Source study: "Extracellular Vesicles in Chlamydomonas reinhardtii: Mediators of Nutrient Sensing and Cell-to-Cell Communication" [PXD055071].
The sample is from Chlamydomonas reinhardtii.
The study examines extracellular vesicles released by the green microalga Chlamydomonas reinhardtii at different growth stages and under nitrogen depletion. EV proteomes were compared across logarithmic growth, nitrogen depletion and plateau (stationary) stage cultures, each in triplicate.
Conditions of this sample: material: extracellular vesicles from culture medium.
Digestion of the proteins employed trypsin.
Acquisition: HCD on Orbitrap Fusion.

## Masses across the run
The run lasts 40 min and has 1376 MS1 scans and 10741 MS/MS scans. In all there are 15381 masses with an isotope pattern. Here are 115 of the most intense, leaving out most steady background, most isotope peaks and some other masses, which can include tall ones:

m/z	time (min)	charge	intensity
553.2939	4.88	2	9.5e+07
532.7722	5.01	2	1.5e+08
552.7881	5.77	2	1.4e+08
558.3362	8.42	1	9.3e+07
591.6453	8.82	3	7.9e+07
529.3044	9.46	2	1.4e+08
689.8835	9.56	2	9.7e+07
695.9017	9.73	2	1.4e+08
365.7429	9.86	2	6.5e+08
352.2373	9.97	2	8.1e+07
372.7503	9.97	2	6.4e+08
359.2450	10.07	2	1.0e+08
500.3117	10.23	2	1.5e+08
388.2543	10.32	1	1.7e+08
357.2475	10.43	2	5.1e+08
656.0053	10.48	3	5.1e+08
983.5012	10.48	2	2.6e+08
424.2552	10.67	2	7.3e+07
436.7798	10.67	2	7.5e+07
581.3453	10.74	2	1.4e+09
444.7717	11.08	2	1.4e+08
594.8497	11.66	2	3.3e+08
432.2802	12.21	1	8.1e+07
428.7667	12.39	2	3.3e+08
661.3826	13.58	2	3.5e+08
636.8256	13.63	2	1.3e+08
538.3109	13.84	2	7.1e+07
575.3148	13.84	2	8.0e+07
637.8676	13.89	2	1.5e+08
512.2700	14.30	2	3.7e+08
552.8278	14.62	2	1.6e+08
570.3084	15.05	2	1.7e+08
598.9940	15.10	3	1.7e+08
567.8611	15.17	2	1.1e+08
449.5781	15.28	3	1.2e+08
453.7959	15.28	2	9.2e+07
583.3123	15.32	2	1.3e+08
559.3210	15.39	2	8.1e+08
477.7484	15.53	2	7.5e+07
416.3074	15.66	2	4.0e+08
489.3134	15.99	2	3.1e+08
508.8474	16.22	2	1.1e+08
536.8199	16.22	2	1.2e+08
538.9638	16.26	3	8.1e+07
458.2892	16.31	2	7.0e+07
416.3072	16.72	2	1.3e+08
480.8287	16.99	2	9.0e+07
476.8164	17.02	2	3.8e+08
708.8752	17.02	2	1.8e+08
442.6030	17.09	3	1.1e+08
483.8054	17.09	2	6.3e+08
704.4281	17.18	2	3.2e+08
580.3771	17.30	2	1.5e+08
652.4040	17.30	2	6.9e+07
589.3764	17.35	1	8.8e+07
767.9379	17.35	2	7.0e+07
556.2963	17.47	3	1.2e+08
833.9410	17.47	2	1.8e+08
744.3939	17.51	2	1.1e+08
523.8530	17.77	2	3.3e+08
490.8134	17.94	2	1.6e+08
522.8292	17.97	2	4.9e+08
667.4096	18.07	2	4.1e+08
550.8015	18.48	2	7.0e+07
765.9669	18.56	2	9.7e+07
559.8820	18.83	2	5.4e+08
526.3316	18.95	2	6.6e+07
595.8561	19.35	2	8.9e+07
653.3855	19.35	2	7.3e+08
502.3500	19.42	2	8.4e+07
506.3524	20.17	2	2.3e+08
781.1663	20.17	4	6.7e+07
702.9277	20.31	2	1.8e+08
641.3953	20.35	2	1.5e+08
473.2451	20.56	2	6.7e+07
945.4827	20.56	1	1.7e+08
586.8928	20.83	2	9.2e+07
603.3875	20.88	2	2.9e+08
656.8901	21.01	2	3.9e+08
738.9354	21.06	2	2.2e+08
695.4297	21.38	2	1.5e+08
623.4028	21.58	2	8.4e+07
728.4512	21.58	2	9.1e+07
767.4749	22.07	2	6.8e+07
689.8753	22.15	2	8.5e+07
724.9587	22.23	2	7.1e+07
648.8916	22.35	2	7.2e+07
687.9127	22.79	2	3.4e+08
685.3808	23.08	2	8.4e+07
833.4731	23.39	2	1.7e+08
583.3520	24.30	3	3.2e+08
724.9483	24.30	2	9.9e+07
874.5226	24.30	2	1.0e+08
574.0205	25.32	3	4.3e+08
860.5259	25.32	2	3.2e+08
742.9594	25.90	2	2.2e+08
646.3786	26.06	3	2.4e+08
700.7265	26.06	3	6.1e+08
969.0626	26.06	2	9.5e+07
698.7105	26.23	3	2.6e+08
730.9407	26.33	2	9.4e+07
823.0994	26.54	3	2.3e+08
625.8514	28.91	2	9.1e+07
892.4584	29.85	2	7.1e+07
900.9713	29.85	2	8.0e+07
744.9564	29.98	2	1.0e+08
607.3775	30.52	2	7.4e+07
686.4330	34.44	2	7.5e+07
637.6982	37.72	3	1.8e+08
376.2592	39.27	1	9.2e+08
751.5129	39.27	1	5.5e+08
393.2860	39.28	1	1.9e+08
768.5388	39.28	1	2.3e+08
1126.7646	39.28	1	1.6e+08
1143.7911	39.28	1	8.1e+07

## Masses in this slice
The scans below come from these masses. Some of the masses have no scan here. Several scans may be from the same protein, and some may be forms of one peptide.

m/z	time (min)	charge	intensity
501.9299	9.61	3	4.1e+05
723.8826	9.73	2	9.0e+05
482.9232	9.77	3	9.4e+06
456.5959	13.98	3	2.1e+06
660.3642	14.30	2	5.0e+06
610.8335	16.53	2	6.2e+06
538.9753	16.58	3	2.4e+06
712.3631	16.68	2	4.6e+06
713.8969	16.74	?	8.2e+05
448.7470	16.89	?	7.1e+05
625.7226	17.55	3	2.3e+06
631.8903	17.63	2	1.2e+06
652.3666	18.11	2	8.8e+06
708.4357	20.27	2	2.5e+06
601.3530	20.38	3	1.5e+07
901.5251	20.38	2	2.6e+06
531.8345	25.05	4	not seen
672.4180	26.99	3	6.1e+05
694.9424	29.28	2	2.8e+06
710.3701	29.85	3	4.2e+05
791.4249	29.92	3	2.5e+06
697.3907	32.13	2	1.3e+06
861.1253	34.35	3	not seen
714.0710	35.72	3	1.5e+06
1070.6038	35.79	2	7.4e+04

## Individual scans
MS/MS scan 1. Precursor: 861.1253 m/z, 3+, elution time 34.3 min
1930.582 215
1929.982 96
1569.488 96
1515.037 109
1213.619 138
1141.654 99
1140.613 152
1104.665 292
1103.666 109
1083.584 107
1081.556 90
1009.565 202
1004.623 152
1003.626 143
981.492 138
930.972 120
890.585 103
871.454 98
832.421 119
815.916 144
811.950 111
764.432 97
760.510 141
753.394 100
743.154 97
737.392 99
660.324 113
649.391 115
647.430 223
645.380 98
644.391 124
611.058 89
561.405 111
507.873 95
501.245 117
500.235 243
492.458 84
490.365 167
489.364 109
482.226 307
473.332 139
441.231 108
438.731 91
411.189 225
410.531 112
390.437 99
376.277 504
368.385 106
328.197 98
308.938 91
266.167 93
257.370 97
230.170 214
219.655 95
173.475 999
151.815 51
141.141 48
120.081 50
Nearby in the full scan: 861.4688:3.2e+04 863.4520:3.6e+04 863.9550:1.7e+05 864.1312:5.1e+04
Ion assignments: no assignments
Best match: not identified

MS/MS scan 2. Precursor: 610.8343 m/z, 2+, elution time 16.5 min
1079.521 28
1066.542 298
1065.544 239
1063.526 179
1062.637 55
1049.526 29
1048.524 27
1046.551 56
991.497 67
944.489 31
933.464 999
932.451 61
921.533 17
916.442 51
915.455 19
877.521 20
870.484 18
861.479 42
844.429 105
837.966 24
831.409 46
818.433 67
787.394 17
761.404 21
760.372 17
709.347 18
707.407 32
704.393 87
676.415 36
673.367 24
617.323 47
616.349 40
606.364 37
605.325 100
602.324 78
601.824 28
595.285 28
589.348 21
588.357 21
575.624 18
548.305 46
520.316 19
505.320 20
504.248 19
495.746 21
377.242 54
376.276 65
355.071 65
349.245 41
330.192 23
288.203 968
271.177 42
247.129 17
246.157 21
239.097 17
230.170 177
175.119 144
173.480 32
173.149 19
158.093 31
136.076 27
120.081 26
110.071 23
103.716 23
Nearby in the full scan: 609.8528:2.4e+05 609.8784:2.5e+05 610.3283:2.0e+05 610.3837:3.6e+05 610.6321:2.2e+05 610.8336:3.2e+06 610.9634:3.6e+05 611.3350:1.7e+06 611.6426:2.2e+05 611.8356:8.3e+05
Ion assignments:
| m/z | ion |
|---|---|
| 175.119 | y(1) +R |
| 288.203 | y(2) +L |
| 616.349 | y(5) +VND |
| 673.367 | y(6) +G |
| 844.429 | y(8) +GN |
| 377.242 | b(1) +[+229.1629]-F |
| 548.305 | b(3) +GN |
| 605.325 | b(4) +G |
| 704.393 | b(5) +V |
| 818.433 | b(6) +N |
| 933.464 | b(7) +D |
| 1046.551 | b(8) +L |
| 158.093 | y(1)-NH3 |
| 271.177 | y(2)-NH3 |
| 915.455 | b(7)-H2O |
| 916.442 | b(7)-NH3 |
| 349.245 | a(1) |
| 520.316 | a(3) |
| 601.824 | p-H2O^2+ |
| 602.324 | p-NH3^2+ |
| 120.081 | imm. F |
| 230.170 | cleaved tag |
Best match: [+229.1629]-FGNGVNDLR
P(correct): 99%
Alternatives: n/a
Protein: Uncharacterized protein (CHLRE_06g298500v5, A0A2K3DQR9)

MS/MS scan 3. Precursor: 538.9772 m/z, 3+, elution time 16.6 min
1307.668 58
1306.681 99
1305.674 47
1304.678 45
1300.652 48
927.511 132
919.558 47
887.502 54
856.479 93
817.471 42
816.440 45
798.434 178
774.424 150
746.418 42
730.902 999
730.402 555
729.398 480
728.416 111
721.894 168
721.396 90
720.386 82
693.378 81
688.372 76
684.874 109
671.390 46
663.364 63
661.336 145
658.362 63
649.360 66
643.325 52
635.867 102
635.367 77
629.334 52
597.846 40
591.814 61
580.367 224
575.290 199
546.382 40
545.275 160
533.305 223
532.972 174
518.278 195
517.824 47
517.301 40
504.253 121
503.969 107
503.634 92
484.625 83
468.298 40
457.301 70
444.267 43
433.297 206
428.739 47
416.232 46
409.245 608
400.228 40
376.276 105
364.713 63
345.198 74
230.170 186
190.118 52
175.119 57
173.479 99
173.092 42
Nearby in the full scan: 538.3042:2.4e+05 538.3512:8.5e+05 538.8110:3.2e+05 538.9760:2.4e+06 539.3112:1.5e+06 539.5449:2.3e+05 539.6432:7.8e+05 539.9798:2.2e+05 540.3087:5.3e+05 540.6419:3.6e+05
Ion assignments:
| m/z | ion |
|---|---|
| 376.276 | y(1) +K[+229.1629] |
| 433.297 | y(2) +G |
| 580.367 | y(3) +F |
| 798.434 | y(4) +W[+31.9898] |
| 635.867 | y(6)^2+ +K[+229.1629]D |
| 345.198 | b(1) +[+229.1629]-D |
| 409.245 | b(3)^2+ +K[+229.1629]D |
| 518.278 | b(4)^2+ +W[+31.9898] |
| 591.814 | b(5)^2+ +F |
| 532.972 | p-H2O^3+ |
| 533.305 | p-NH3^3+ |
| 230.170 | cleaved tag |
Best match: [+229.1629]-DK[+229.1629]DW[+31.9898]FGK[+229.1629]
P(correct): 90%
Alternatives: n/a
Protein: C2 domain-containing protein (CHLRE_02g110350v5, A0A2K3E2Y6)

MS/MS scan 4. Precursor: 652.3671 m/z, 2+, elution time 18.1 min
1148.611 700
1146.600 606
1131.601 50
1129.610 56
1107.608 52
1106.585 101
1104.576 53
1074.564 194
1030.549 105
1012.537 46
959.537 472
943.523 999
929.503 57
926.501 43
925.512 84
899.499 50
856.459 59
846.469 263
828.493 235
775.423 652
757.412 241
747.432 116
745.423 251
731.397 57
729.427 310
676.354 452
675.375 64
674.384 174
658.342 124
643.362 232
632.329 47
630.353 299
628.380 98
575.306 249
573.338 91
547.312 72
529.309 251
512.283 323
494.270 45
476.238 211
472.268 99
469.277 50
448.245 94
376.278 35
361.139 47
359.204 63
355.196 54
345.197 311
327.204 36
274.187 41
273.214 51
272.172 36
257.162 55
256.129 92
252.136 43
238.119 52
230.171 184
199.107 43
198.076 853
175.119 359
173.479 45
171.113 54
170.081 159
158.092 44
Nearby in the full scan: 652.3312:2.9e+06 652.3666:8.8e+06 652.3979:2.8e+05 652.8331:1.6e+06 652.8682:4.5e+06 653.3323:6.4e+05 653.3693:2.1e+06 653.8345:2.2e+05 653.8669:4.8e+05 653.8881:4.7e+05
Ion assignments:
| m/z | ion |
|---|---|
| 175.119 | y(1) +R |
| 274.187 | y(2) +V |
| 529.309 | y(5) +PGT |
| 628.380 | y(6) +V |
| 729.427 | y(7) +T |
| 828.493 | y(8) +V |
| 959.537 | y(9) +M |
| 345.197 | b(1) +[+229.1629]-D |
| 476.238 | b(2) +M |
| 575.306 | b(3) +V |
| 676.354 | b(4) +T |
| 775.423 | b(5) +V |
| 929.503 | b(7) +PG |
| 1030.549 | b(8) +T |
| 1129.610 | b(9) +V |
| 158.092 | y(1)-NH3 |
| 257.162 | y(2)-NH3 |
| 512.283 | y(5)-NH3 |
| 658.342 | b(4)-H2O |
| 757.412 | b(5)-H2O |
| 1012.537 | b(8)-H2O |
| 448.245 | a(2) |
| 547.312 | a(3) |
| 747.432 | a(5) |
| 643.362 | p-H2O^2+ |
| 238.119 | internal PGT-H2O |
| 256.129 | internal PGT |
| 355.196 | internal TVPG |
| 230.171 | cleaved tag |
Best match: [+229.1629]-DMVTVPGTVR
P(correct): 99%
Alternatives: n/a
Protein: Uncharacterized protein (CHLRE_06g298500v5, A0A2K3DQR9)

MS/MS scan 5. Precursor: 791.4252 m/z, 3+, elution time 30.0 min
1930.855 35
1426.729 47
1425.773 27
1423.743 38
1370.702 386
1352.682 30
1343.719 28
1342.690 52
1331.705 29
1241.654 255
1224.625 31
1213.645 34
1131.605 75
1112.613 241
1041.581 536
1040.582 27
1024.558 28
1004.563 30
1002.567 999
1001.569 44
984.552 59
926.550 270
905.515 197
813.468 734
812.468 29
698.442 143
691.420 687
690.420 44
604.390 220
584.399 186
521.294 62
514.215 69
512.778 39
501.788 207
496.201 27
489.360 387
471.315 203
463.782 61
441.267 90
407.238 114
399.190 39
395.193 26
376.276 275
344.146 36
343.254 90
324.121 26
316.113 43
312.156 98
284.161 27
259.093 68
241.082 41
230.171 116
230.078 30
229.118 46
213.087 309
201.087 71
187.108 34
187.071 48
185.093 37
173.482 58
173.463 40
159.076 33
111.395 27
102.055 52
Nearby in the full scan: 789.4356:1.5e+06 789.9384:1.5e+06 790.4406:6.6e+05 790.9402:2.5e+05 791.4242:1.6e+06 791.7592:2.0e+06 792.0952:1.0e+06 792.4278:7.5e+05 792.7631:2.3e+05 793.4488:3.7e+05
Ion assignments:
| m/z | ion |
|---|---|
| 376.276 | y(1) +K[+229.1629] |
| 489.360 | y(2) +L |
| 604.390 | y(3) +D |
| 691.420 | y(4) +S |
| 905.515 | y(6) +DV |
| 1002.567 | y(7) +P |
| 501.788 | y(7)^2+ |
| 1131.605 | y(8) +E |
| 343.254 | b(1) +[+229.1629]-I |
| 471.315 | b(2) +Q |
| 584.399 | b(3) +L |
| 698.442 | b(4) +N |
| 813.468 | b(5) +D |
| 926.550 | b(6) +I |
| 1041.581 | b(7) +D |
| 1112.613 | b(8) +A |
| 1241.654 | b(9) +E |
| 1370.702 | b(10) +E |
| 984.552 | y(7)-H2O |
| 1024.558 | b(7)-NH3 |
| 1224.625 | b(9)-NH3 |
| 1352.682 | b(10)-H2O |
| 159.076 | internal DA-CO |
| 185.093 | internal PD-CO |
| 187.071 | internal DA |
| 187.108 | internal VS |
| 201.087 | internal AE |
| 213.087 | internal PD |
| 229.118 | internal DI |
| 230.078 | internal ND |
| 241.082 | internal EE-H2O |
| 259.093 | internal EE |
| 312.156 | internal PDV |
| 316.113 | internal DAE |
| 344.146 | internal DID |
| 399.190 | internal PDVS |
| 514.215 | internal PDVSD |
| 102.055 | imm. E |
| 230.171 | cleaved tag |
Best match: [+229.1629]-IQLNDIDAEEPDVSDLK[+229.1629]
P(correct): 99%
Alternatives: n/a
Protein: Intraflagellar transport protein component IFT52 (Q944U2)

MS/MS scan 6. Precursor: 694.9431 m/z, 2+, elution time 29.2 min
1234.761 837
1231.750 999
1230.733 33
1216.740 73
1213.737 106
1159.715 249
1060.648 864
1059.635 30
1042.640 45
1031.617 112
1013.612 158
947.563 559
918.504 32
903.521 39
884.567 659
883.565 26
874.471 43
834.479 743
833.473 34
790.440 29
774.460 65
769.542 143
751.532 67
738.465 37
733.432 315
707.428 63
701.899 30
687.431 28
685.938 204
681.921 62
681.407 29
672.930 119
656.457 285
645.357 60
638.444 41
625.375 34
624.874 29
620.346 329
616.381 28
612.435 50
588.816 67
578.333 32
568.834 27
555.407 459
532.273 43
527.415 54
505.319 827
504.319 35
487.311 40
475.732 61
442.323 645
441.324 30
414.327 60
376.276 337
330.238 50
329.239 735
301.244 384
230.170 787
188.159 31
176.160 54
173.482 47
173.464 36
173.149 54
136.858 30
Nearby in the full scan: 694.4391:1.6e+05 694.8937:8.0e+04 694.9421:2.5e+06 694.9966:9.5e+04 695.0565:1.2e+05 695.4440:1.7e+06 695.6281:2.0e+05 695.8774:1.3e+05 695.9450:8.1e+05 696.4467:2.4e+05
Ion assignments:
| m/z | ion |
|---|---|
| 376.276 | y(1) +K[+229.1629] |
| 505.319 | y(2) +E |
| 620.346 | y(3) +D |
| 733.432 | y(4) +L |
| 834.479 | y(5) +T |
| 947.563 | y(6) +L |
| 1060.648 | y(7) +L |
| 329.239 | b(1) +[+229.1629]-V |
| 442.323 | b(2) +L |
| 555.407 | b(3) +L |
| 656.457 | b(4) +T |
| 769.542 | b(5) +L |
| 884.567 | b(6) +D |
| 1013.612 | b(7) +E |
| 487.311 | y(2)-H2O |
| 1042.640 | y(7)-H2O |
| 638.444 | b(4)-H2O |
| 751.532 | b(5)-H2O |
| 301.244 | a(1) |
| 414.327 | a(2) |
| 527.415 | a(3) |
| 685.938 | p-H2O^2+ |
| 230.170 | cleaved tag |
Best match: [+229.1629]-VLLTLDEK[+229.1629]
P(correct): 99%
Alternatives: n/a
Protein: Uncharacterized protein (CHLRE_08g359750v5, A8JGF8)

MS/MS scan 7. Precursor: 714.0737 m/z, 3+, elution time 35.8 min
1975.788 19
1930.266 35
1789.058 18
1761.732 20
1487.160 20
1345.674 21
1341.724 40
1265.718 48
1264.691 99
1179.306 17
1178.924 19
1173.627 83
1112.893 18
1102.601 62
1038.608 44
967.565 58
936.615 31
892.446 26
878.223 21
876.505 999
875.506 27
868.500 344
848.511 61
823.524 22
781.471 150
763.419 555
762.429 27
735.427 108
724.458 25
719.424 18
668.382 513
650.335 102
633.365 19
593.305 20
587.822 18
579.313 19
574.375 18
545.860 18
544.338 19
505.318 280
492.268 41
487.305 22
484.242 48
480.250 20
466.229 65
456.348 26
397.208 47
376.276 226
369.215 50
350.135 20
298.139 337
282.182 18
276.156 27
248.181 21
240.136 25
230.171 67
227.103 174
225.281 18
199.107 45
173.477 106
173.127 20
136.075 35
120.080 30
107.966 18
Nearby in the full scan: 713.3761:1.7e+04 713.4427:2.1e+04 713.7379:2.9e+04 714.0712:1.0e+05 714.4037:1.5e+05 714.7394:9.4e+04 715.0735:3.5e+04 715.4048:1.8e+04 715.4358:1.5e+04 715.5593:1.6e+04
Ion assignments:
| m/z | ion |
|---|---|
| 376.276 | y(1) +K[+229.1629] |
| 505.318 | y(2) +E |
| 668.382 | y(3) +Y |
| 781.471 | y(4) +L |
| 868.500 | y(5) +S |
| 967.565 | y(6) +V |
| 1038.608 | y(7) +A |
| 1264.691 | y(9) +PE |
| 492.268 | b(2) +[+229.1629]-FD |
| 650.335 | b(4) +TG |
| 763.419 | b(5) +L |
| 876.505 | b(6) +I |
| 1102.601 | b(8) +PE |
| 1173.627 | b(9) +A |
| 487.305 | y(2)-H2O |
| 1341.724 | b(11)-H2O |
| 735.427 | a(5) |
| 848.511 | a(6) |
| 199.107 | internal PE-CO |
| 227.103 | internal PE |
| 298.139 | internal PEA |
| 397.208 | internal PEAV |
| 484.242 | internal PEAVS |
| 120.080 | imm. F |
| 136.075 | imm. Y |
| 230.171 | cleaved tag |
Best match: [+229.1629]-FDTGLIPEAVSLYEK[+229.1629]
P(correct): 99%
Alternatives: n/a
Protein: Intraflagellar transport protein component IFT52 (Q944U2)

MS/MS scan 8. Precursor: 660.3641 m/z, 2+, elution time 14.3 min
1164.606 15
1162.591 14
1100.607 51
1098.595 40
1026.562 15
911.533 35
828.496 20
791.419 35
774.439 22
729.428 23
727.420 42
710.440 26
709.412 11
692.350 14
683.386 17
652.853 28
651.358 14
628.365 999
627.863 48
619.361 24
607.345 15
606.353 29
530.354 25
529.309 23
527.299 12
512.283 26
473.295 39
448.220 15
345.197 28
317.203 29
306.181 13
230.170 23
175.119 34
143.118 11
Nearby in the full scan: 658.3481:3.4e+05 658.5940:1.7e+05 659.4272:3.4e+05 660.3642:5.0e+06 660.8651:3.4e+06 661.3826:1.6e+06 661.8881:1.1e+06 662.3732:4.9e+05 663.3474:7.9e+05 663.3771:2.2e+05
Compared with scan 4, this peptide measures about 15.99 Da heavier. The peaks in common include scan 4's b(1), y(1), y(5), y(7) and y(8). Moved by the same mass: that scan's b(4) to 692.350, b(5) to 791.419.
Ion assignments:
| m/z | ion |
|---|---|
| 175.119 | y(1) +R |
| 529.309 | y(5) |
| 729.428 | y(7) +TV |
| 828.496 | y(8) +V |
| 345.197 | b(1) +[+229.1629]-D |
| 692.350 | b(4) +M[+15.9949]VT |
| 791.419 | b(5) +V |
| 512.283 | y(5)-NH3 |
| 306.181 | y(6)-NH3^2+ |
| 911.533 | y(9)-CH4SO |
| 727.420 | b(5)-CH4SO |
| 317.203 | a(1) |
| 628.365 | p-CH4SO^2+ |
| 651.358 | p-H2O^2+ |
| 230.170 | cleaved tag |
Best match: [+229.1629]-DM[+15.9949]VTVPGTVR
P(correct): 90%
Alternatives: n/a
Protein: Uncharacterized protein (CHLRE_06g298500v5, A0A2K3DQR9)

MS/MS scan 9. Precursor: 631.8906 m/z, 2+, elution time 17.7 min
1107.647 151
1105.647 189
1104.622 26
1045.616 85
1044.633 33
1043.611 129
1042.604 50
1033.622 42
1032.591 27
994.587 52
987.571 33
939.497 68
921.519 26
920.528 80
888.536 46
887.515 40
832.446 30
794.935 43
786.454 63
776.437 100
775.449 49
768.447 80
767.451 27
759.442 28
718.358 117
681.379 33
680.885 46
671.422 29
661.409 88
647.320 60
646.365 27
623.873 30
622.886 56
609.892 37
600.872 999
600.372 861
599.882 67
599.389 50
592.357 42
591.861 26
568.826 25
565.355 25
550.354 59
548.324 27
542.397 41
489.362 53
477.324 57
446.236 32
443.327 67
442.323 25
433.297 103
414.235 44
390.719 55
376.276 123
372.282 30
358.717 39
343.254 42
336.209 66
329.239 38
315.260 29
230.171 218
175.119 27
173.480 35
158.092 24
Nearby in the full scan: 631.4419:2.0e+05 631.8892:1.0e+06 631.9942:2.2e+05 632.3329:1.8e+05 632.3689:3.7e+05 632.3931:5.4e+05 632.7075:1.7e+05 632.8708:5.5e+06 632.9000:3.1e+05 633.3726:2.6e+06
Ion assignments:
| m/z | ion |
|---|---|
| 376.276 | y(1) +K[+229.1629] |
| 920.528 | y(6) |
| 343.254 | b(1) +[+229.1629]-L |
| 646.365 | b(4) +SSE |
| 759.442 | b(5) +L |
| 887.515 | b(6) +Q |
| 315.260 | a(1) |
| 622.886 | p-H2O^2+ |
| 230.171 | cleaved tag |
Best match: [+229.1629]-LSSELQK[+229.1629]
P(correct): 55%
Alternatives: n/a
Protein: SAM-dependent MTase RsmB/NOP-type domain-containing protein (CHLRE_03g179860v5, A0A2K3DXQ0), if the peptide is right
Probably co-isolated: [+229.1629]-M[+15.9949]INIDGK[+229.1629] [z=2] - y(2) 433.297, y(3) 548.324, y(4) 661.409, y(5) 775.449, b(5) 832.446, y(6) 888.536

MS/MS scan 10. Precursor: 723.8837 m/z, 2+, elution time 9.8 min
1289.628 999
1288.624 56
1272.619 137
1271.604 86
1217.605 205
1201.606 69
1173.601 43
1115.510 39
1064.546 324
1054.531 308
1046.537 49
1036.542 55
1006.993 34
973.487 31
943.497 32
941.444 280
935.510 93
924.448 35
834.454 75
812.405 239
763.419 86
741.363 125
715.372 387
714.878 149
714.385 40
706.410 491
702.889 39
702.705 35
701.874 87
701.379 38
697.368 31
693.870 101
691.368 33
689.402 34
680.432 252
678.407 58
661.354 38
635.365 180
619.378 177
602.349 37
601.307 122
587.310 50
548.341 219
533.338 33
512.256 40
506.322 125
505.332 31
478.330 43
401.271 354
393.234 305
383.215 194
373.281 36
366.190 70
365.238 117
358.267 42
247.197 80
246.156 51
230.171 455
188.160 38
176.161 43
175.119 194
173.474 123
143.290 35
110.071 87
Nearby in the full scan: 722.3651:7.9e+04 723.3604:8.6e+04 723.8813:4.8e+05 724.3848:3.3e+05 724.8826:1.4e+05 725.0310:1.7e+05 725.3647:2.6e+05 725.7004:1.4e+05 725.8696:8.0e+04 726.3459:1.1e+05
Ion assignments:
| m/z | ion |
|---|---|
| 175.119 | y(1) +R |
| 246.156 | y(2) +A |
| 383.215 | y(3) +H |
| 512.256 | y(4) +E |
| 741.363 | y(7) +GAT |
| 812.405 | y(8) +A |
| 941.444 | y(9) +E |
| 1054.531 | y(10) +I |
| 393.234 | b(1) +[+229.1629]-Y |
| 506.322 | b(2) +I |
| 635.365 | b(3) +E |
| 763.419 | b(5) +AG |
| 834.454 | b(6) +A |
| 935.510 | b(7) +T |
| 1064.546 | b(8) +E |
| 1201.606 | b(9) +H |
| 601.307 | b(9)^2+ |
| 366.190 | y(3)-NH3 |
| 1046.537 | b(8)-H2O |
| 365.238 | a(1) |
| 714.878 | p-H2O^2+ |
| 715.372 | p-NH3^2+ |
| 110.071 | imm. H |
| 230.171 | cleaved tag |
Best match: [+229.1629]-YIEAGATEHAR
P(correct): 99%
Alternatives: n/a
Protein: H(+)-exporting diphosphatase (CHLRE_09g394436v5, A8J0B0)

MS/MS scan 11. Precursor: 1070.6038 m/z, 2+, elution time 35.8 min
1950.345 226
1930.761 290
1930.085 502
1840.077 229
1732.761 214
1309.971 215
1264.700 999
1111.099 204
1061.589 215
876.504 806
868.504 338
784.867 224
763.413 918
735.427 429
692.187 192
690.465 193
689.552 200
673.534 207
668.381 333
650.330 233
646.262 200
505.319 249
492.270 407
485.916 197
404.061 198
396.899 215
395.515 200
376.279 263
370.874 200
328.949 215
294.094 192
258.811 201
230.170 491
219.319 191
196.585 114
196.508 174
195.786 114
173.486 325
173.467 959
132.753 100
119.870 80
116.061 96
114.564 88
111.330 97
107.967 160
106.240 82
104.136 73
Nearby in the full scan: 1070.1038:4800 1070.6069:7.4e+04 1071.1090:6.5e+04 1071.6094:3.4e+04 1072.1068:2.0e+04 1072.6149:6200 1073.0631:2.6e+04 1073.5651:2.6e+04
The same neutral mass as scan 7, in a different charge state and at about the same time. Recurring here: scan 7's b(4), b(5), b(6), y(1), y(2), y(3), y(5) and y(9).
Ion assignments:
| m/z | ion |
|---|---|
| 376.279 | y(1) +K[+229.1629] |
| 505.319 | y(2) +E |
| 668.381 | y(3) +Y |
| 868.504 | y(5) +SL |
| 1264.700 | y(9) |
| 492.270 | b(2) +[+229.1629]-FD |
| 650.330 | b(4) +TG |
| 763.413 | b(5) +L |
| 876.504 | b(6) +I |
| 735.427 | a(5) |
| 1061.589 | p-H2O^2+ |
| 230.170 | cleaved tag |
Best match: [+229.1629]-FDTGLIPEAVSLYEK[+229.1629]
P(correct): 99%
Alternatives: n/a
Protein: Intraflagellar transport protein component IFT52 (Q944U2)

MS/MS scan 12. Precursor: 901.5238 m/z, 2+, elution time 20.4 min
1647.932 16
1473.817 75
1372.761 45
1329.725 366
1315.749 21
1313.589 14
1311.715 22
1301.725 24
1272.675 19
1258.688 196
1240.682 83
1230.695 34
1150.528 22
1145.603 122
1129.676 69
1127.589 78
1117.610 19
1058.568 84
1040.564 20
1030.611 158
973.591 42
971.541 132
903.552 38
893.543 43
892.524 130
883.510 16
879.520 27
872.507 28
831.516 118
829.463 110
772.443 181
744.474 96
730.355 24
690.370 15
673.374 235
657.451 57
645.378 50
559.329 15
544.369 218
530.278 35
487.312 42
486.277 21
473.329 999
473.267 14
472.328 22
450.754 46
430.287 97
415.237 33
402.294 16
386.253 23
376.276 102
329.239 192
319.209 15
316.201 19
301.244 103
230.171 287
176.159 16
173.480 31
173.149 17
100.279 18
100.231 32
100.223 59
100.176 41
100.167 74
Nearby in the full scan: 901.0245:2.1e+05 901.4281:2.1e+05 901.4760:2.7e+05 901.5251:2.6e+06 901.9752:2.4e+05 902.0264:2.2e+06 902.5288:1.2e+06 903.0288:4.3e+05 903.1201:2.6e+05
Ion assignments:
| m/z | ion |
|---|---|
| 376.276 | y(1) +K[+229.1629] |
| 473.329 | y(2) +P |
| 544.369 | y(3) +A |
| 657.451 | y(4) +L |
| 831.516 | y(6) +SS |
| 973.591 | y(8) +AA |
| 1030.611 | y(9) +G |
| 1129.676 | y(10) +V |
| 1315.749 | y(12) +GE |
| 1372.761 | y(13) +G |
| 1473.817 | y(14) +T |
| 329.239 | b(1) +[+229.1629]-V |
| 430.287 | b(2) +T |
| 487.312 | b(3) +G |
| 673.374 | b(5) +GE |
| 772.443 | b(6) +V |
| 829.463 | b(7) +G |
| 971.541 | b(9) +AA |
| 1058.568 | b(10) +S |
| 1145.603 | b(11) +S |
| 1258.688 | b(12) +L |
| 1329.725 | b(13) +A |
| 1040.564 | b(10)-H2O |
| 1127.589 | b(11)-H2O |
| 1240.682 | b(12)-H2O |
| 1311.715 | b(13)-H2O |
| 301.244 | a(1) |
| 402.294 | a(2) |
| 645.378 | a(5) |
| 1117.610 | a(11) |
| 1230.695 | a(12) |
| 1301.725 | a(13) |
| 892.524 | p-H2O^2+ |
| 230.171 | cleaved tag |
Best match: [+229.1629]-VTGGEVGAASSLAPK[+229.1629]
P(correct): 99%
Alternatives: n/a
Protein: a variant or close relative of Large ribosomal subunit protein uL11 (RPL12, P50884)

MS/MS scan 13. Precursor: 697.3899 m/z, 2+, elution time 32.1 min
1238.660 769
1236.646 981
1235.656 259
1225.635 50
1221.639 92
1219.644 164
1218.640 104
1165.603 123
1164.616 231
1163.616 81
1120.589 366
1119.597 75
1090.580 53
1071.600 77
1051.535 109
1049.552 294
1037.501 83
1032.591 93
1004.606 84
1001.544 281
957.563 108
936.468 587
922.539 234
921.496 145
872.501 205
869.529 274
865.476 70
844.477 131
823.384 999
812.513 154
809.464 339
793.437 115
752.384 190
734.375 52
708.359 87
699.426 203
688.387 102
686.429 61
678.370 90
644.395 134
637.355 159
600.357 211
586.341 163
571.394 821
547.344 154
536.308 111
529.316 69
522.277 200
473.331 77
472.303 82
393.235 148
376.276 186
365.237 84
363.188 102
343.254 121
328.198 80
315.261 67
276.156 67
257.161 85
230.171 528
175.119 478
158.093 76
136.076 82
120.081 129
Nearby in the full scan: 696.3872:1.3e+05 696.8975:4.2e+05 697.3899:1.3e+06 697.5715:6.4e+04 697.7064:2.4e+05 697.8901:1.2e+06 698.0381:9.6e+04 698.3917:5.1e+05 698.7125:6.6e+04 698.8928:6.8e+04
Ion assignments:
| m/z | ion |
|---|---|
| 175.119 | y(1) +R |
| 571.394 | y(5) |
| 872.501 | y(7) +WD |
| 1001.544 | y(8) +E |
| 393.235 | b(1) +[+229.1629]-Y |
| 522.277 | b(2) +E |
| 708.359 | b(3) +W |
| 823.384 | b(4) +D |
| 936.468 | b(5) +L |
| 1049.552 | b(6) +L |
| 1120.589 | b(7) +A |
| 158.093 | y(1)-NH3 |
| 257.161 | y(2)-NH3 |
| 328.198 | y(3)-NH3 |
| 365.237 | a(1) |
| 688.387 | p-H2O^2+ |
| 136.076 | imm. Y |
| 230.171 | cleaved tag |
Best match: [+229.1629]-YEWDLLAVR
P(correct): 99%
Alternatives: n/a
Protein: Elongation factor Tu, chloroplastic (CHLRE_17g737250v5, A8JCA8)

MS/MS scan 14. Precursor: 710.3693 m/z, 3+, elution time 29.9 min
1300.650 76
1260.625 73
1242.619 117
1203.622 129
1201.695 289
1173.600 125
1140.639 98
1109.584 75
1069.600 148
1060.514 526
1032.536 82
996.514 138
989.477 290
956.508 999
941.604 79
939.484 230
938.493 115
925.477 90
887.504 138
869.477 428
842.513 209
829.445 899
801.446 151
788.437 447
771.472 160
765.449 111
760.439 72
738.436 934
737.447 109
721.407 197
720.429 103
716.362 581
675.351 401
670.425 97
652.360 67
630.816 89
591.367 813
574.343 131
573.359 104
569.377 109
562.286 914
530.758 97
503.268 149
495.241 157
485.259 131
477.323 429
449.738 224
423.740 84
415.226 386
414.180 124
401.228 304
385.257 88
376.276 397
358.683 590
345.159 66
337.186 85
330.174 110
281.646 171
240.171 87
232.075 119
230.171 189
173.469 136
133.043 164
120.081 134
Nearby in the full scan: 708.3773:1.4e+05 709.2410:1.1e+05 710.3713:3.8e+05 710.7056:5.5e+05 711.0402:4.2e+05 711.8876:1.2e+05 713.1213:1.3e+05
Ion assignments:
| m/z | ion |
|---|---|
| 376.276 | y(1) +K[+229.1629] |
| 477.323 | y(2) +T |
| 591.367 | y(3) +N |
| 738.436 | y(4) +F |
| 869.477 | y(5) +M |
| 956.508 | y(6) +S |
| 1069.600 | y(7) +I |
| 1140.639 | y(8) +A |
| 1300.650 | y(9) +C[+57.0215] |
| 562.286 | b(3) +[+229.1629]-GQM[+15.9949] |
| 716.362 | b(5) +PG |
| 829.445 | b(6) +I |
| 989.477 | b(7) +C[+57.0215] |
| 1060.514 | b(8) +A |
| 1173.600 | b(9) +I |
| 1260.625 | b(10) +S |
| 573.359 | y(3)-H2O |
| 574.343 | y(3)-NH3 |
| 720.429 | y(4)-H2O |
| 721.407 | y(4)-NH3 |
| 938.493 | y(6)-H2O |
| 939.484 | y(6)-NH3 |
| 652.360 | b(5)-CH4SO |
| 765.449 | b(6)-CH4SO |
| 925.477 | b(7)-CH4SO |
| 996.514 | b(8)-CH4SO |
| 1242.619 | b(10)-H2O |
| 801.446 | a(6) |
| 232.075 | internal C[+57.0215]A |
| 345.159 | internal IC[+57.0215]A |
| 120.081 | imm. F |
| 133.043 | imm. C(cam) |
| 230.171 | cleaved tag |
Best match: [+229.1629]-GQM[+15.9949]PGIC[+57.0215]AISMFNTK[+229.1629]
P(correct): 99%
Alternatives: n/a
Protein: Pherophorin domain-containing protein (CHLRE_12g549000v5, A8IYF5)

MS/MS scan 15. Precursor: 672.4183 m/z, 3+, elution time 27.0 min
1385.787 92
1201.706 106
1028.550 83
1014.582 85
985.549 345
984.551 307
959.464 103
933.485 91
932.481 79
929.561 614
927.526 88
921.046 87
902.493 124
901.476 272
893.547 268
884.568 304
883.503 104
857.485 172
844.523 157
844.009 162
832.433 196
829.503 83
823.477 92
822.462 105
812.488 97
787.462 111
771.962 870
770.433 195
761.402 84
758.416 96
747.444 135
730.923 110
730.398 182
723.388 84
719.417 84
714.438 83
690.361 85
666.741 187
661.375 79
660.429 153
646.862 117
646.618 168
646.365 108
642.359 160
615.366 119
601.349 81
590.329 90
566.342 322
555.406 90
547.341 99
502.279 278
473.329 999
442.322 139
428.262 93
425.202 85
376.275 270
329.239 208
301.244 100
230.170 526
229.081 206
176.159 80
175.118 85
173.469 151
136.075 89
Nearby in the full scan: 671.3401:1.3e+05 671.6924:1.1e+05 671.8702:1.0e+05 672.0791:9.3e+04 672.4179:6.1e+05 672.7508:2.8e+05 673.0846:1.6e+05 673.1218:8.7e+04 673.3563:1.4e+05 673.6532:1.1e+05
Ion assignments:
| m/z | ion |
|---|---|
| 376.275 | y(1) +K[+229.1629] |
| 473.329 | y(2) +P |
| 566.342 | y(5)^2+ +E[+57.0215]K[+229.1629]D |
| 730.923 | y(8)^2+ +TLD |
| 787.462 | y(9)^2+ +L |
| 844.009 | y(10)^2+ +L |
| 329.239 | b(1) +[+229.1629]-V |
| 442.322 | b(2) +L |
| 555.406 | b(3) +L |
| 884.568 | b(6) +TLD |
| 771.962 | b(9)^2+ +E[+57.0215]K[+229.1629]D |
| 301.244 | a(1) |
| 666.741 | p-NH3^3+ |
| 230.170 | cleaved tag |
Best match: [+229.1629]-VLLTLDE[+57.0215]K[+229.1629]DPK[+229.1629]
P(correct): 45%
Alternatives: [+229.1629]-VLLTLDEK[+229.1629]D[+57.0215]PK[+229.1629] (prob. 30%)
Localization is not certain.
Protein: Uncharacterized protein (CHLRE_08g359750v5, A8JGF8), if the peptide is right

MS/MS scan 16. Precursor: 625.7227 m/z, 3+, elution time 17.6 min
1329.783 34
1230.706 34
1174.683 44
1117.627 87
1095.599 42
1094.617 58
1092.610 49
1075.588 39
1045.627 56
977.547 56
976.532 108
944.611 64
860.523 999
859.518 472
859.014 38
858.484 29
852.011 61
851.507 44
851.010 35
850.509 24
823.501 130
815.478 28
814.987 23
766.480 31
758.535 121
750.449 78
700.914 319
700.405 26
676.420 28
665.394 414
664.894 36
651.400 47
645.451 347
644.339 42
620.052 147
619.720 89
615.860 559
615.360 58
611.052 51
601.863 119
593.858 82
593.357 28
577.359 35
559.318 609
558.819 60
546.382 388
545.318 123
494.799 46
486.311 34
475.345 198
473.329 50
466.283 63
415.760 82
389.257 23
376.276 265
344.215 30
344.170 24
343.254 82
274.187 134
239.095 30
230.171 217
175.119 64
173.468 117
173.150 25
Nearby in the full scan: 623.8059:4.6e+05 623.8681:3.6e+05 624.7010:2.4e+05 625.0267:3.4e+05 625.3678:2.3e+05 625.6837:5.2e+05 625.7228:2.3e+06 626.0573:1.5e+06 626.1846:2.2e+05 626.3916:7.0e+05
Ion assignments:
| m/z | ion |
|---|---|
| 376.276 | y(1) +K[+229.1629] |
| 475.345 | y(2) +V |
| 546.382 | y(3) +A |
| 645.451 | y(4) +V |
| 758.535 | y(5) +I |
| 1174.683 | y(9) |
| 766.480 | y(10)^2+ +K[+229.1629] |
| 344.215 | b(1) +[+229.1629]-N |
| 415.760 | b(3)^2+ +K[+229.1629]E |
| 466.283 | b(4)^2+ +T |
| 494.799 | b(5)^2+ +G |
| 1117.627 | b(6) +E |
| 559.318 | b(6)^2+ |
| 1230.706 | b(7) +I |
| 615.860 | b(7)^2+ |
| 1329.783 | b(8) +V |
| 665.394 | b(8)^2+ |
| 700.914 | b(9)^2+ +A |
| 750.449 | b(10)^2+ +V |
| 619.720 | p-H2O^3+ |
| 620.052 | p-NH3^3+ |
| 230.171 | cleaved tag |
Best match: [+229.1629]-NK[+229.1629]ETGEIVAVK[+229.1629]
P(correct): 99%
Alternatives: n/a
Protein: Protein kinase domain-containing protein (CHLRE_12g538300v5, A0A2K3D5B0)

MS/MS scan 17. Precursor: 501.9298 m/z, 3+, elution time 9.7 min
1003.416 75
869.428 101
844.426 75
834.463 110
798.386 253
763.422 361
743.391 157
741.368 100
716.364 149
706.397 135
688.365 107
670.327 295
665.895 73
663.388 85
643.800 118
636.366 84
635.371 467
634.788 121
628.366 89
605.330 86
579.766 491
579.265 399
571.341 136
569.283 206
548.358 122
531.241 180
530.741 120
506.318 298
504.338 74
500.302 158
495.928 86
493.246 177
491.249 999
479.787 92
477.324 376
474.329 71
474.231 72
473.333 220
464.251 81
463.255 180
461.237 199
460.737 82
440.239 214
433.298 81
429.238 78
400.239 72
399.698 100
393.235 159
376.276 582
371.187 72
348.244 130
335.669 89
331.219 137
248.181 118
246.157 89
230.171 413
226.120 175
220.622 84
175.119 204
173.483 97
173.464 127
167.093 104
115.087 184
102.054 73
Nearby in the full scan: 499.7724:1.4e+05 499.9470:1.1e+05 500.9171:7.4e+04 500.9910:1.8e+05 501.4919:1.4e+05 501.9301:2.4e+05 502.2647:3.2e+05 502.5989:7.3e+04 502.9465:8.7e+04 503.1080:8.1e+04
Relative to scan 10, the neutral mass is about 57.01 Da heavier. The peaks in common include scan 10's b(1), b(2), b(3), b(5), b(6), y(1) and y(2). Moved by the same mass: scan 10's y(3) to 440.239, y(4) to 569.283, y(7) to 798.386, y(8) to 869.428.
Ion assignments:
| m/z | ion |
|---|---|
| 175.119 | y(1) +R |
| 246.157 | y(2) +A |
| 440.239 | y(3) +H[+57.0215] |
| 220.622 | y(3)^2+ |
| 569.283 | y(4) +E |
| 670.327 | y(5) +T |
| 335.669 | y(5)^2+ |
| 741.368 | y(6) +A |
| 371.187 | y(6)^2+ |
| 798.386 | y(7) +G |
| 399.698 | y(7)^2+ |
| 869.428 | y(8) +A |
| 393.235 | b(1) +[+229.1629]-Y |
| 506.318 | b(2) +I |
| 635.371 | b(3) +E |
| 706.397 | b(4) +A |
| 763.422 | b(5) +G |
| 834.463 | b(6) +A |
| 495.928 | p-H2O^3+ |
| 102.054 | imm. E |
| 230.171 | cleaved tag |
Best match: [+229.1629]-YIEAGATEH[+57.0215]AR
P(correct): 90%
Alternatives: n/a
Protein: H(+)-exporting diphosphatase (CHLRE_09g394436v5, A8J0B0)

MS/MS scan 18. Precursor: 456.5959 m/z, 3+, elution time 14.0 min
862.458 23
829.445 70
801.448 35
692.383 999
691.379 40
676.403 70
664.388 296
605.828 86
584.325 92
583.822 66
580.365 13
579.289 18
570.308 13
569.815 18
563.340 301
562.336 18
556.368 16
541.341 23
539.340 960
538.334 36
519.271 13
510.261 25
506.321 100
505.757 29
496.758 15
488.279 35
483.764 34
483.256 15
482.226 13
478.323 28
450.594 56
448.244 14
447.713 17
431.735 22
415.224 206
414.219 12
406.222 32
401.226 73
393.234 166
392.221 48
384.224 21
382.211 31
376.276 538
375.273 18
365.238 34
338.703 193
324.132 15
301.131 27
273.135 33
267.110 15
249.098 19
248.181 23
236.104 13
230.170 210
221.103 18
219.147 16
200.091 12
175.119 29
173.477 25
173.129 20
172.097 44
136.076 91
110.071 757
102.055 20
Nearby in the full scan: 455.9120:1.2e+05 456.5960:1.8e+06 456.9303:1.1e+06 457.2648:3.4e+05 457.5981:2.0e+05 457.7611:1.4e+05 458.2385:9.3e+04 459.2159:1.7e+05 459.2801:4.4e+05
Ion assignments:
| m/z | ion |
|---|---|
| 376.276 | y(1) +K[+229.1629] |
| 539.340 | y(2) +Y |
| 676.403 | y(3) +H |
| 338.703 | y(3)^2+ |
| 862.458 | y(5) +GE |
| 431.735 | y(5)^2+ |
| 488.279 | y(6)^2+ +L |
| 393.234 | b(1) +[+229.1629]-Y |
| 506.321 | b(2) +L |
| 563.340 | b(3) +G |
| 692.383 | b(4) +E |
| 829.445 | b(5) +H |
| 415.224 | b(5)^2+ |
| 496.758 | b(6)^2+ +Y |
| 406.222 | b(5)-H2O^2+ |
| 365.238 | a(1) |
| 478.323 | a(2) |
| 664.388 | a(4) |
| 801.448 | a(5) |
| 450.594 | p-H2O^3+ |
| 249.098 | internal EH-H2O |
| 267.110 | internal EH |
| 273.135 | internal HY-CO |
| 301.131 | internal HY |
| 324.132 | internal GEH |
| 102.055 | imm. E |
| 110.071 | imm. H |
| 136.076 | imm. Y |
| 230.170 | cleaved tag |
Best match: [+229.1629]-YLGEHYK[+229.1629]
P(correct): 98%
Alternatives: n/a
Protein: DNA-directed RNA polymerase subunit beta C-terminal section (rpoB2, Q8HTL7)

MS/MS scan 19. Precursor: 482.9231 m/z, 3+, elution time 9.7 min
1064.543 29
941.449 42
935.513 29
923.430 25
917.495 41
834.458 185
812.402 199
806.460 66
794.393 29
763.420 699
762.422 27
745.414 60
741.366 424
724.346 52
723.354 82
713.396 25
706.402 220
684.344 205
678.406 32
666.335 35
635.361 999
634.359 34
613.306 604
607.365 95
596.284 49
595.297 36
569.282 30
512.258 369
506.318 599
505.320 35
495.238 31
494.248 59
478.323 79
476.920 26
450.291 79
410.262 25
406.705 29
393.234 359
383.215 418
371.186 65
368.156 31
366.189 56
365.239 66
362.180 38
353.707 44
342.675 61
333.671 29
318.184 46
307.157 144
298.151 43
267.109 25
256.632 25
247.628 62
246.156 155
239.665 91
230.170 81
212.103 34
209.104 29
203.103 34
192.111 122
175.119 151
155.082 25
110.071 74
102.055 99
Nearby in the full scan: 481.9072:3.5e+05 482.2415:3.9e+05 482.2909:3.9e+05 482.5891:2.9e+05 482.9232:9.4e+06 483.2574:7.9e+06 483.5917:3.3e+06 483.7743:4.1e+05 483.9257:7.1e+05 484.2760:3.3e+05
The same neutral mass as scan 10, at another charge and at about the same time. The peaks in common include scan 10's b(8), y(1), y(2), y(3), y(4), y(7), y(8) and y(9).
Ion assignments:
| m/z | ion |
|---|---|
| 175.119 | y(1) +R |
| 246.156 | y(2) +A |
| 383.215 | y(3) +H |
| 192.111 | y(3)^2+ |
| 512.258 | y(4) +E |
| 256.632 | y(4)^2+ |
| 613.306 | y(5) +T |
| 307.157 | y(5)^2+ |
| 684.344 | y(6) +A |
| 342.675 | y(6)^2+ |
| 741.366 | y(7) +G |
| 371.186 | y(7)^2+ |
| 812.402 | y(8) +A |
| 406.705 | y(8)^2+ |
| 941.449 | y(9) +E |
| 393.234 | b(1) +[+229.1629]-Y |
| 506.318 | b(2) +I |
| 635.361 | b(3) +E |
| 706.402 | b(4) +A |
| 763.420 | b(5) +G |
| 834.458 | b(6) +A |
| 935.513 | b(7) +T |
| 1064.543 | b(8) +E |
| 366.189 | y(3)-NH3 |
| 494.248 | y(4)-H2O |
| 247.628 | y(4)-H2O^2+ |
| 595.297 | y(5)-H2O |
| 596.284 | y(5)-NH3 |
| 298.151 | y(5)-H2O^2+ |
| 666.335 | y(6)-H2O |
| 333.671 | y(6)-H2O^2+ |
| 723.354 | y(7)-H2O |
| 362.180 | y(7)-H2O^2+ |
| 794.393 | y(8)-H2O |
| 923.430 | y(9)-H2O |
| 745.414 | b(5)-H2O |
| 917.495 | b(7)-H2O |
| 365.239 | a(1) |
| 478.323 | a(2) |
| 607.365 | a(3) |
| 678.406 | a(4) |
| 806.460 | a(6) |
| 476.920 | p-H2O^3+ |
| 209.104 | internal HA |
| 267.109 | internal EH |
| 368.156 | internal TEH |
| 102.055 | imm. E |
| 110.071 | imm. H |
| 230.170 | cleaved tag |
Best match: [+229.1629]-YIEAGATEHAR
P(correct): 99%
Alternatives: n/a
Protein: H(+)-exporting diphosphatase (CHLRE_09g394436v5, A8J0B0)

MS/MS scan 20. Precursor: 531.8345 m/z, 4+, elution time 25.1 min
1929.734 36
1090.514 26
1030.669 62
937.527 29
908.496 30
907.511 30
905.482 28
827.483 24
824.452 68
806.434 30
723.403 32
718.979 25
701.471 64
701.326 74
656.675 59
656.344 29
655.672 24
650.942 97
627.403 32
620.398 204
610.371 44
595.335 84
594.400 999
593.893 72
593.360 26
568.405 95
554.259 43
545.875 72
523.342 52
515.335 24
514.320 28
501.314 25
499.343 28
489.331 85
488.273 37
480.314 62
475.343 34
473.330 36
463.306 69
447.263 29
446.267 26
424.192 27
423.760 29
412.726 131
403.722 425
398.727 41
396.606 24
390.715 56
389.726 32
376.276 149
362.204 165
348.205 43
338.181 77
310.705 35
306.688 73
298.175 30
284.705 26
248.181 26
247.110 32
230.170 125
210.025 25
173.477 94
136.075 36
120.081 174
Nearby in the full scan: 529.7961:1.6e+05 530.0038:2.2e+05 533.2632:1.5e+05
Ion assignments:
| m/z | ion |
|---|---|
| 376.276 | y(1) +K[+229.1629] |
| 523.342 | y(2) +F |
| 620.398 | y(3) +P |
| 310.705 | y(3)^2+ |
| 489.331 | y(4)^2+ +K[+229.1629] |
| 545.875 | y(5)^2+ +L |
| 594.400 | y(6)^2+ +P |
| 396.606 | y(6)^3+ |
| 650.942 | y(7)^2+ +L |
| 701.471 | y(8)^2+ +T |
| 480.314 | b(2) +[+229.1629]-IH |
| 595.335 | b(3) +D |
| 298.175 | b(3)^2+ |
| 723.403 | b(4) +Q |
| 362.204 | b(4)^2+ |
| 824.452 | b(5) +T |
| 412.726 | b(5)^2+ |
| 937.527 | b(6) +L |
| 806.434 | b(5)-H2O |
| 403.722 | b(5)-H2O^2+ |
| 568.405 | internal PLK[+229.1629] |
| 120.081 | imm. F |
| 230.170 | cleaved tag |
Best match: [+229.1629]-IHDQTLPLK[+229.1629]PFK[+229.1629]
P(correct): 99%
Alternatives: n/a
Protein: DNA-directed RNA polymerase subunit beta C-terminal section (rpoB2, Q8HTL7)

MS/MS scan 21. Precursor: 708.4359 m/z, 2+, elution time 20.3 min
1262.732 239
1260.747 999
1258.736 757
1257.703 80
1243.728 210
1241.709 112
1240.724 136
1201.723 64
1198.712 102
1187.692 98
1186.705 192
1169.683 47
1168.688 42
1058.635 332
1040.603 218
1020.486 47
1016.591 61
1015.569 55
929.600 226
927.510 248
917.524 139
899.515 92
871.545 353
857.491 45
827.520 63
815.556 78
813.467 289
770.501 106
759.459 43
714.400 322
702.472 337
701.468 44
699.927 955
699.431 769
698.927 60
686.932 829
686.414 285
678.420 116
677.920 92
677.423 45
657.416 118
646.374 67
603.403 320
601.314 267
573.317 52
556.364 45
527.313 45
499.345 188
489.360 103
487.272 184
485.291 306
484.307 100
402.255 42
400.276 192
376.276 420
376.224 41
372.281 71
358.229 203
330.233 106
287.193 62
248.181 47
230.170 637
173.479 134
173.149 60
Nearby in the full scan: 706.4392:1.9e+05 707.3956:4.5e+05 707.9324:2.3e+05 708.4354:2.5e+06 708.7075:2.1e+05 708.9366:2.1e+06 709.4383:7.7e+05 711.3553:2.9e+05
Ion assignments:
| m/z | ion |
|---|---|
| 376.276 | y(1) +K[+229.1629] |
| 489.360 | y(2) +L |
| 603.403 | y(3) +N |
| 702.472 | y(4) +V |
| 815.556 | y(5) +I |
| 929.600 | y(6) +N |
| 1058.635 | y(7) +E |
| 358.229 | b(1) +[+229.1629]-Q |
| 487.272 | b(2) +E |
| 601.314 | b(3) +N |
| 714.400 | b(4) +I |
| 813.467 | b(5) +V |
| 927.510 | b(6) +N |
| 1040.603 | b(7) +L |
| 330.233 | a(1) |
| 573.317 | a(3) |
| 899.515 | a(6) |
| 699.431 | p-H2O^2+ |
| 699.927 | p-NH3^2+ |
| 230.170 | cleaved tag |
Best match: [+229.1629]-QENIVNLK[+229.1629]
P(correct): 99%
Alternatives: n/a
Protein: Protein kinase domain-containing protein (CHLRE_12g538300v5, A0A2K3D5B0)

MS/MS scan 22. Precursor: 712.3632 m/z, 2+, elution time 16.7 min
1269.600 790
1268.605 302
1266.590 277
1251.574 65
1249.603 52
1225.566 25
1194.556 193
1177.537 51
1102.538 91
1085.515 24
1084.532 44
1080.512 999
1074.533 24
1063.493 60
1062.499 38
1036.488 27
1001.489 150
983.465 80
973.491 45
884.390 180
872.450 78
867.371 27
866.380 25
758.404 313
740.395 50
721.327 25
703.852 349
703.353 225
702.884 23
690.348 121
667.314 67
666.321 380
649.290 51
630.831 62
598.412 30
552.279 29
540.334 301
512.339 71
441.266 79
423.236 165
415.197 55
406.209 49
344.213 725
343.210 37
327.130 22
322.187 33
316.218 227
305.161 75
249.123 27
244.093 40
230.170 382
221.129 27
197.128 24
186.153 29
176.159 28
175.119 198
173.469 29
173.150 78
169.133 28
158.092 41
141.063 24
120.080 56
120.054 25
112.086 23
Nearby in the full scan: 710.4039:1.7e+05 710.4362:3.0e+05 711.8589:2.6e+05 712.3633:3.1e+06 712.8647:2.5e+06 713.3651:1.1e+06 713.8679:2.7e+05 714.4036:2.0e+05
Ion assignments:
| m/z | ion |
|---|---|
| 175.119 | y(1) +R |
| 322.187 | y(2) +F |
| 423.236 | y(3) +T |
| 552.279 | y(4) +E |
| 666.321 | y(5) +N |
| 884.390 | y(6) +W[+31.9898] |
| 983.465 | y(7) +V |
| 1080.512 | y(8) +P |
| 344.213 | b(1) +[+229.1629]-N |
| 441.266 | b(2) +P |
| 540.334 | b(3) +V |
| 758.404 | b(4) +W[+31.9898] |
| 872.450 | b(5) +N |
| 1001.489 | b(6) +E |
| 1102.538 | b(7) +T |
| 1249.603 | b(8) +F |
| 158.092 | y(1)-NH3 |
| 305.161 | y(2)-NH3 |
| 406.209 | y(3)-NH3 |
| 649.290 | y(5)-NH3 |
| 866.380 | y(6)-H2O |
| 867.371 | y(6)-NH3 |
| 1062.499 | y(8)-H2O |
| 1063.493 | y(8)-NH3 |
| 740.395 | b(4)-H2O |
| 1084.532 | b(7)-H2O |
| 1085.515 | b(7)-NH3 |
| 316.218 | a(1) |
| 512.339 | a(3) |
| 973.491 | a(6) |
| 703.353 | p-H2O^2+ |
| 703.852 | p-NH3^2+ |
| 169.133 | internal PV-CO |
| 197.128 | internal PV |
| 221.129 | internal TF-CO |
| 244.093 | internal NE |
| 249.123 | internal TF |
| 415.197 | internal PVW[+31.9898] |
| 112.086 | imm. R-NH3 |
| 120.080 | imm. F |
| 230.170 | cleaved tag |
Best match: [+229.1629]-NPVW[+31.9898]NETFR
P(correct): 90%
Alternatives: n/a
Protein: C2 domain-containing protein (CHLRE_02g110350v5, A0A2K3E2Y6)

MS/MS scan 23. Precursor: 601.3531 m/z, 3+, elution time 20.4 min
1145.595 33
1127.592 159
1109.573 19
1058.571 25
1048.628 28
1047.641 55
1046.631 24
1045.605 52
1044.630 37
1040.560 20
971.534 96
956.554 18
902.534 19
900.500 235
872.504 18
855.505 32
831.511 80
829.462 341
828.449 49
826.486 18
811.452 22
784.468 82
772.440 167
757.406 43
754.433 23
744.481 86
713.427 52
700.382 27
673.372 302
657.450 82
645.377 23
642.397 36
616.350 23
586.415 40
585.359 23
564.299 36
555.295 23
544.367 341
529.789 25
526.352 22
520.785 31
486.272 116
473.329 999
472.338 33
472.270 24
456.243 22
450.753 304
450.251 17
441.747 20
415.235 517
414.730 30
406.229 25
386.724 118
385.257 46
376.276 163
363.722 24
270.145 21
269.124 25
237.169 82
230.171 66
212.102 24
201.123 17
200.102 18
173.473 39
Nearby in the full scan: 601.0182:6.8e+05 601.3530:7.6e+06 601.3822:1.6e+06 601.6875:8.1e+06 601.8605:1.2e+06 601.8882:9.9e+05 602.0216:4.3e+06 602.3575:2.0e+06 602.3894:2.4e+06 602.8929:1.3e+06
The same neutral mass as scan 12, at another charge and at about the same time. Recurring here: that scan's b(9), b(10), b(11), y(1), y(2), y(3), y(4) and y(6).
Ion assignments:
| m/z | ion |
|---|---|
| 376.276 | y(1) +K[+229.1629] |
| 473.329 | y(2) +P |
| 237.169 | y(2)^2+ |
| 544.367 | y(3) +A |
| 657.450 | y(4) +L |
| 744.481 | y(5) +S |
| 831.511 | y(6) +S |
| 673.372 | b(5) |
| 772.440 | b(6) +V |
| 829.462 | b(7) +G |
| 900.500 | b(8) +A |
| 971.534 | b(9) +A |
| 1058.571 | b(10) +S |
| 1145.595 | b(11) +S |
| 526.352 | y(3)-H2O |
| 956.554 | y(8)-NH3 |
| 754.433 | b(6)-H2O |
| 811.452 | b(7)-H2O |
| 1040.560 | b(10)-H2O |
| 1127.592 | b(11)-H2O |
| 645.377 | a(5) |
| 872.504 | a(8) |
| 200.102 | internal GAA |
| 201.123 | internal SL |
| 230.171 | cleaved tag |
Best match: [+229.1629]-VTGGEVGAASSLAPK[+229.1629]
P(correct): 99%
Alternatives: n/a
Protein: a variant or close relative of Large ribosomal subunit protein uL11 (RPL12, P50884)

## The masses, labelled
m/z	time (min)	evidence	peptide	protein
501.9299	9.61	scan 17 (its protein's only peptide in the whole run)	[+229.1629]-YIEAGATEH[+57.0215]AR	H(+)-exporting diphosphatase (A8J0B0) (rests on one peptide)
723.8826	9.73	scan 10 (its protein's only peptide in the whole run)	[+229.1629]-YIEAGATEHAR	H(+)-exporting diphosphatase (A8J0B0) (rests on one peptide)
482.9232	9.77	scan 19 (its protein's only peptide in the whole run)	[+229.1629]-YIEAGATEHAR	H(+)-exporting diphosphatase (A8J0B0) (rests on one peptide)
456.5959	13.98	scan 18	[+229.1629]-YLGEHYK[+229.1629]	rpoB2
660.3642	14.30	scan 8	[+229.1629]-DM[+15.9949]VTVPGTVR	Uncharacterized protein (A0A2K3DQR9)
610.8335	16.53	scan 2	[+229.1629]-FGNGVNDLR	Uncharacterized protein (A0A2K3DQR9)
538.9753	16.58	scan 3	[+229.1629]-DK[+229.1629]DW[+31.9898]FGK[+229.1629]	C2 domain-containing protein (A0A2K3E2Y6)
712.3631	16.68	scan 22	[+229.1629]-NPVW[+31.9898]NETFR	C2 domain-containing protein (A0A2K3E2Y6)
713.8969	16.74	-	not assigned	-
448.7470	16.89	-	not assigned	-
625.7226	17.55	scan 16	[+229.1629]-NK[+229.1629]ETGEIVAVK[+229.1629]	Protein kinase domain-containing protein (A0A2K3D5B0)
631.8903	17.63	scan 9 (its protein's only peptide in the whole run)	[+229.1629]-LSSELQK[+229.1629] (uncertain)	SAM-dependent MTase RsmB/NOP-type domain-containing protein (A0A2K3DXQ0), if the peptide is right (rests on one peptide)
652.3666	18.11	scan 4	[+229.1629]-DMVTVPGTVR	Uncharacterized protein (A0A2K3DQR9)
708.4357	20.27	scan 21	[+229.1629]-QENIVNLK[+229.1629]	Protein kinase domain-containing protein (A0A2K3D5B0)
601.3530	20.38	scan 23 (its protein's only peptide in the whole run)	[+229.1629]-VTGGEVGAASSLAPK[+229.1629]	a variant or close relative of RPL12 (rests on one peptide)
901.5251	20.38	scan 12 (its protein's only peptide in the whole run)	[+229.1629]-VTGGEVGAASSLAPK[+229.1629]	a variant or close relative of RPL12 (rests on one peptide)
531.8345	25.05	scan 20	[+229.1629]-IHDQTLPLK[+229.1629]PFK[+229.1629]	rpoB2
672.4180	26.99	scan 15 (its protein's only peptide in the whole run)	[+229.1629]-VLLTLDE[+57.0215]K[+229.1629]DPK[+229.1629] (only a guess)	Uncharacterized protein (A8JGF8), if the peptide is right (rests on one peptide)
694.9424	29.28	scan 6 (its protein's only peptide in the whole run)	[+229.1629]-VLLTLDEK[+229.1629]	Uncharacterized protein (A8JGF8) (rests on one peptide)
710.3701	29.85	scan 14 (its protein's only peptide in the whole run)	[+229.1629]-GQM[+15.9949]PGIC[+57.0215]AISMFNTK[+229.1629]	Pherophorin domain-containing protein (A8IYF5) (rests on one peptide)
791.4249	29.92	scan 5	[+229.1629]-IQLNDIDAEEPDVSDLK[+229.1629]	Intraflagellar transport protein component IFT52 (Q944U2)
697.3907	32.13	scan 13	[+229.1629]-YEWDLLAVR	Elongation factor Tu, chloroplastic (A8JCA8)
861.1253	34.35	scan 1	not assigned	-
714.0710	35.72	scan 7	[+229.1629]-FDTGLIPEAVSLYEK[+229.1629]	Intraflagellar transport protein component IFT52 (Q944U2)
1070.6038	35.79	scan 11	[+229.1629]-FDTGLIPEAVSLYEK[+229.1629]	Intraflagellar transport protein component IFT52 (Q944U2)

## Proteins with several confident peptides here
- Scans 2, 4 and 8: 2 peptides of Uncharacterized protein (CHLRE_06g298500v5, A0A2K3DQR9). These scans cover residues 616-625 and 635-643 of its 1019 residues.
- Scans 3 and 22: 2 peptides of C2 domain-containing protein (CHLRE_02g110350v5, A0A2K3E2Y6). These scans cover residues 20-26 and 51-59 of its 278 residues.
- Scans 5, 7 and 11: 2 peptides of Intraflagellar transport protein component IFT52 (Q944U2). These scans cover residues 254-270 and 307-321 of its 454 residues.
- Scans 16 and 21: 2 peptides of Protein kinase domain-containing protein (CHLRE_12g538300v5, A0A2K3D5B0). These scans cover residues 41-51 and 78-85 of its 640 residues.
- Scans 18 and 20: 2 peptides of DNA-directed RNA polymerase subunit beta C-terminal section (rpoB2, Q8HTL7). These scans cover residues 37-48 and 389-395 of its 626 residues.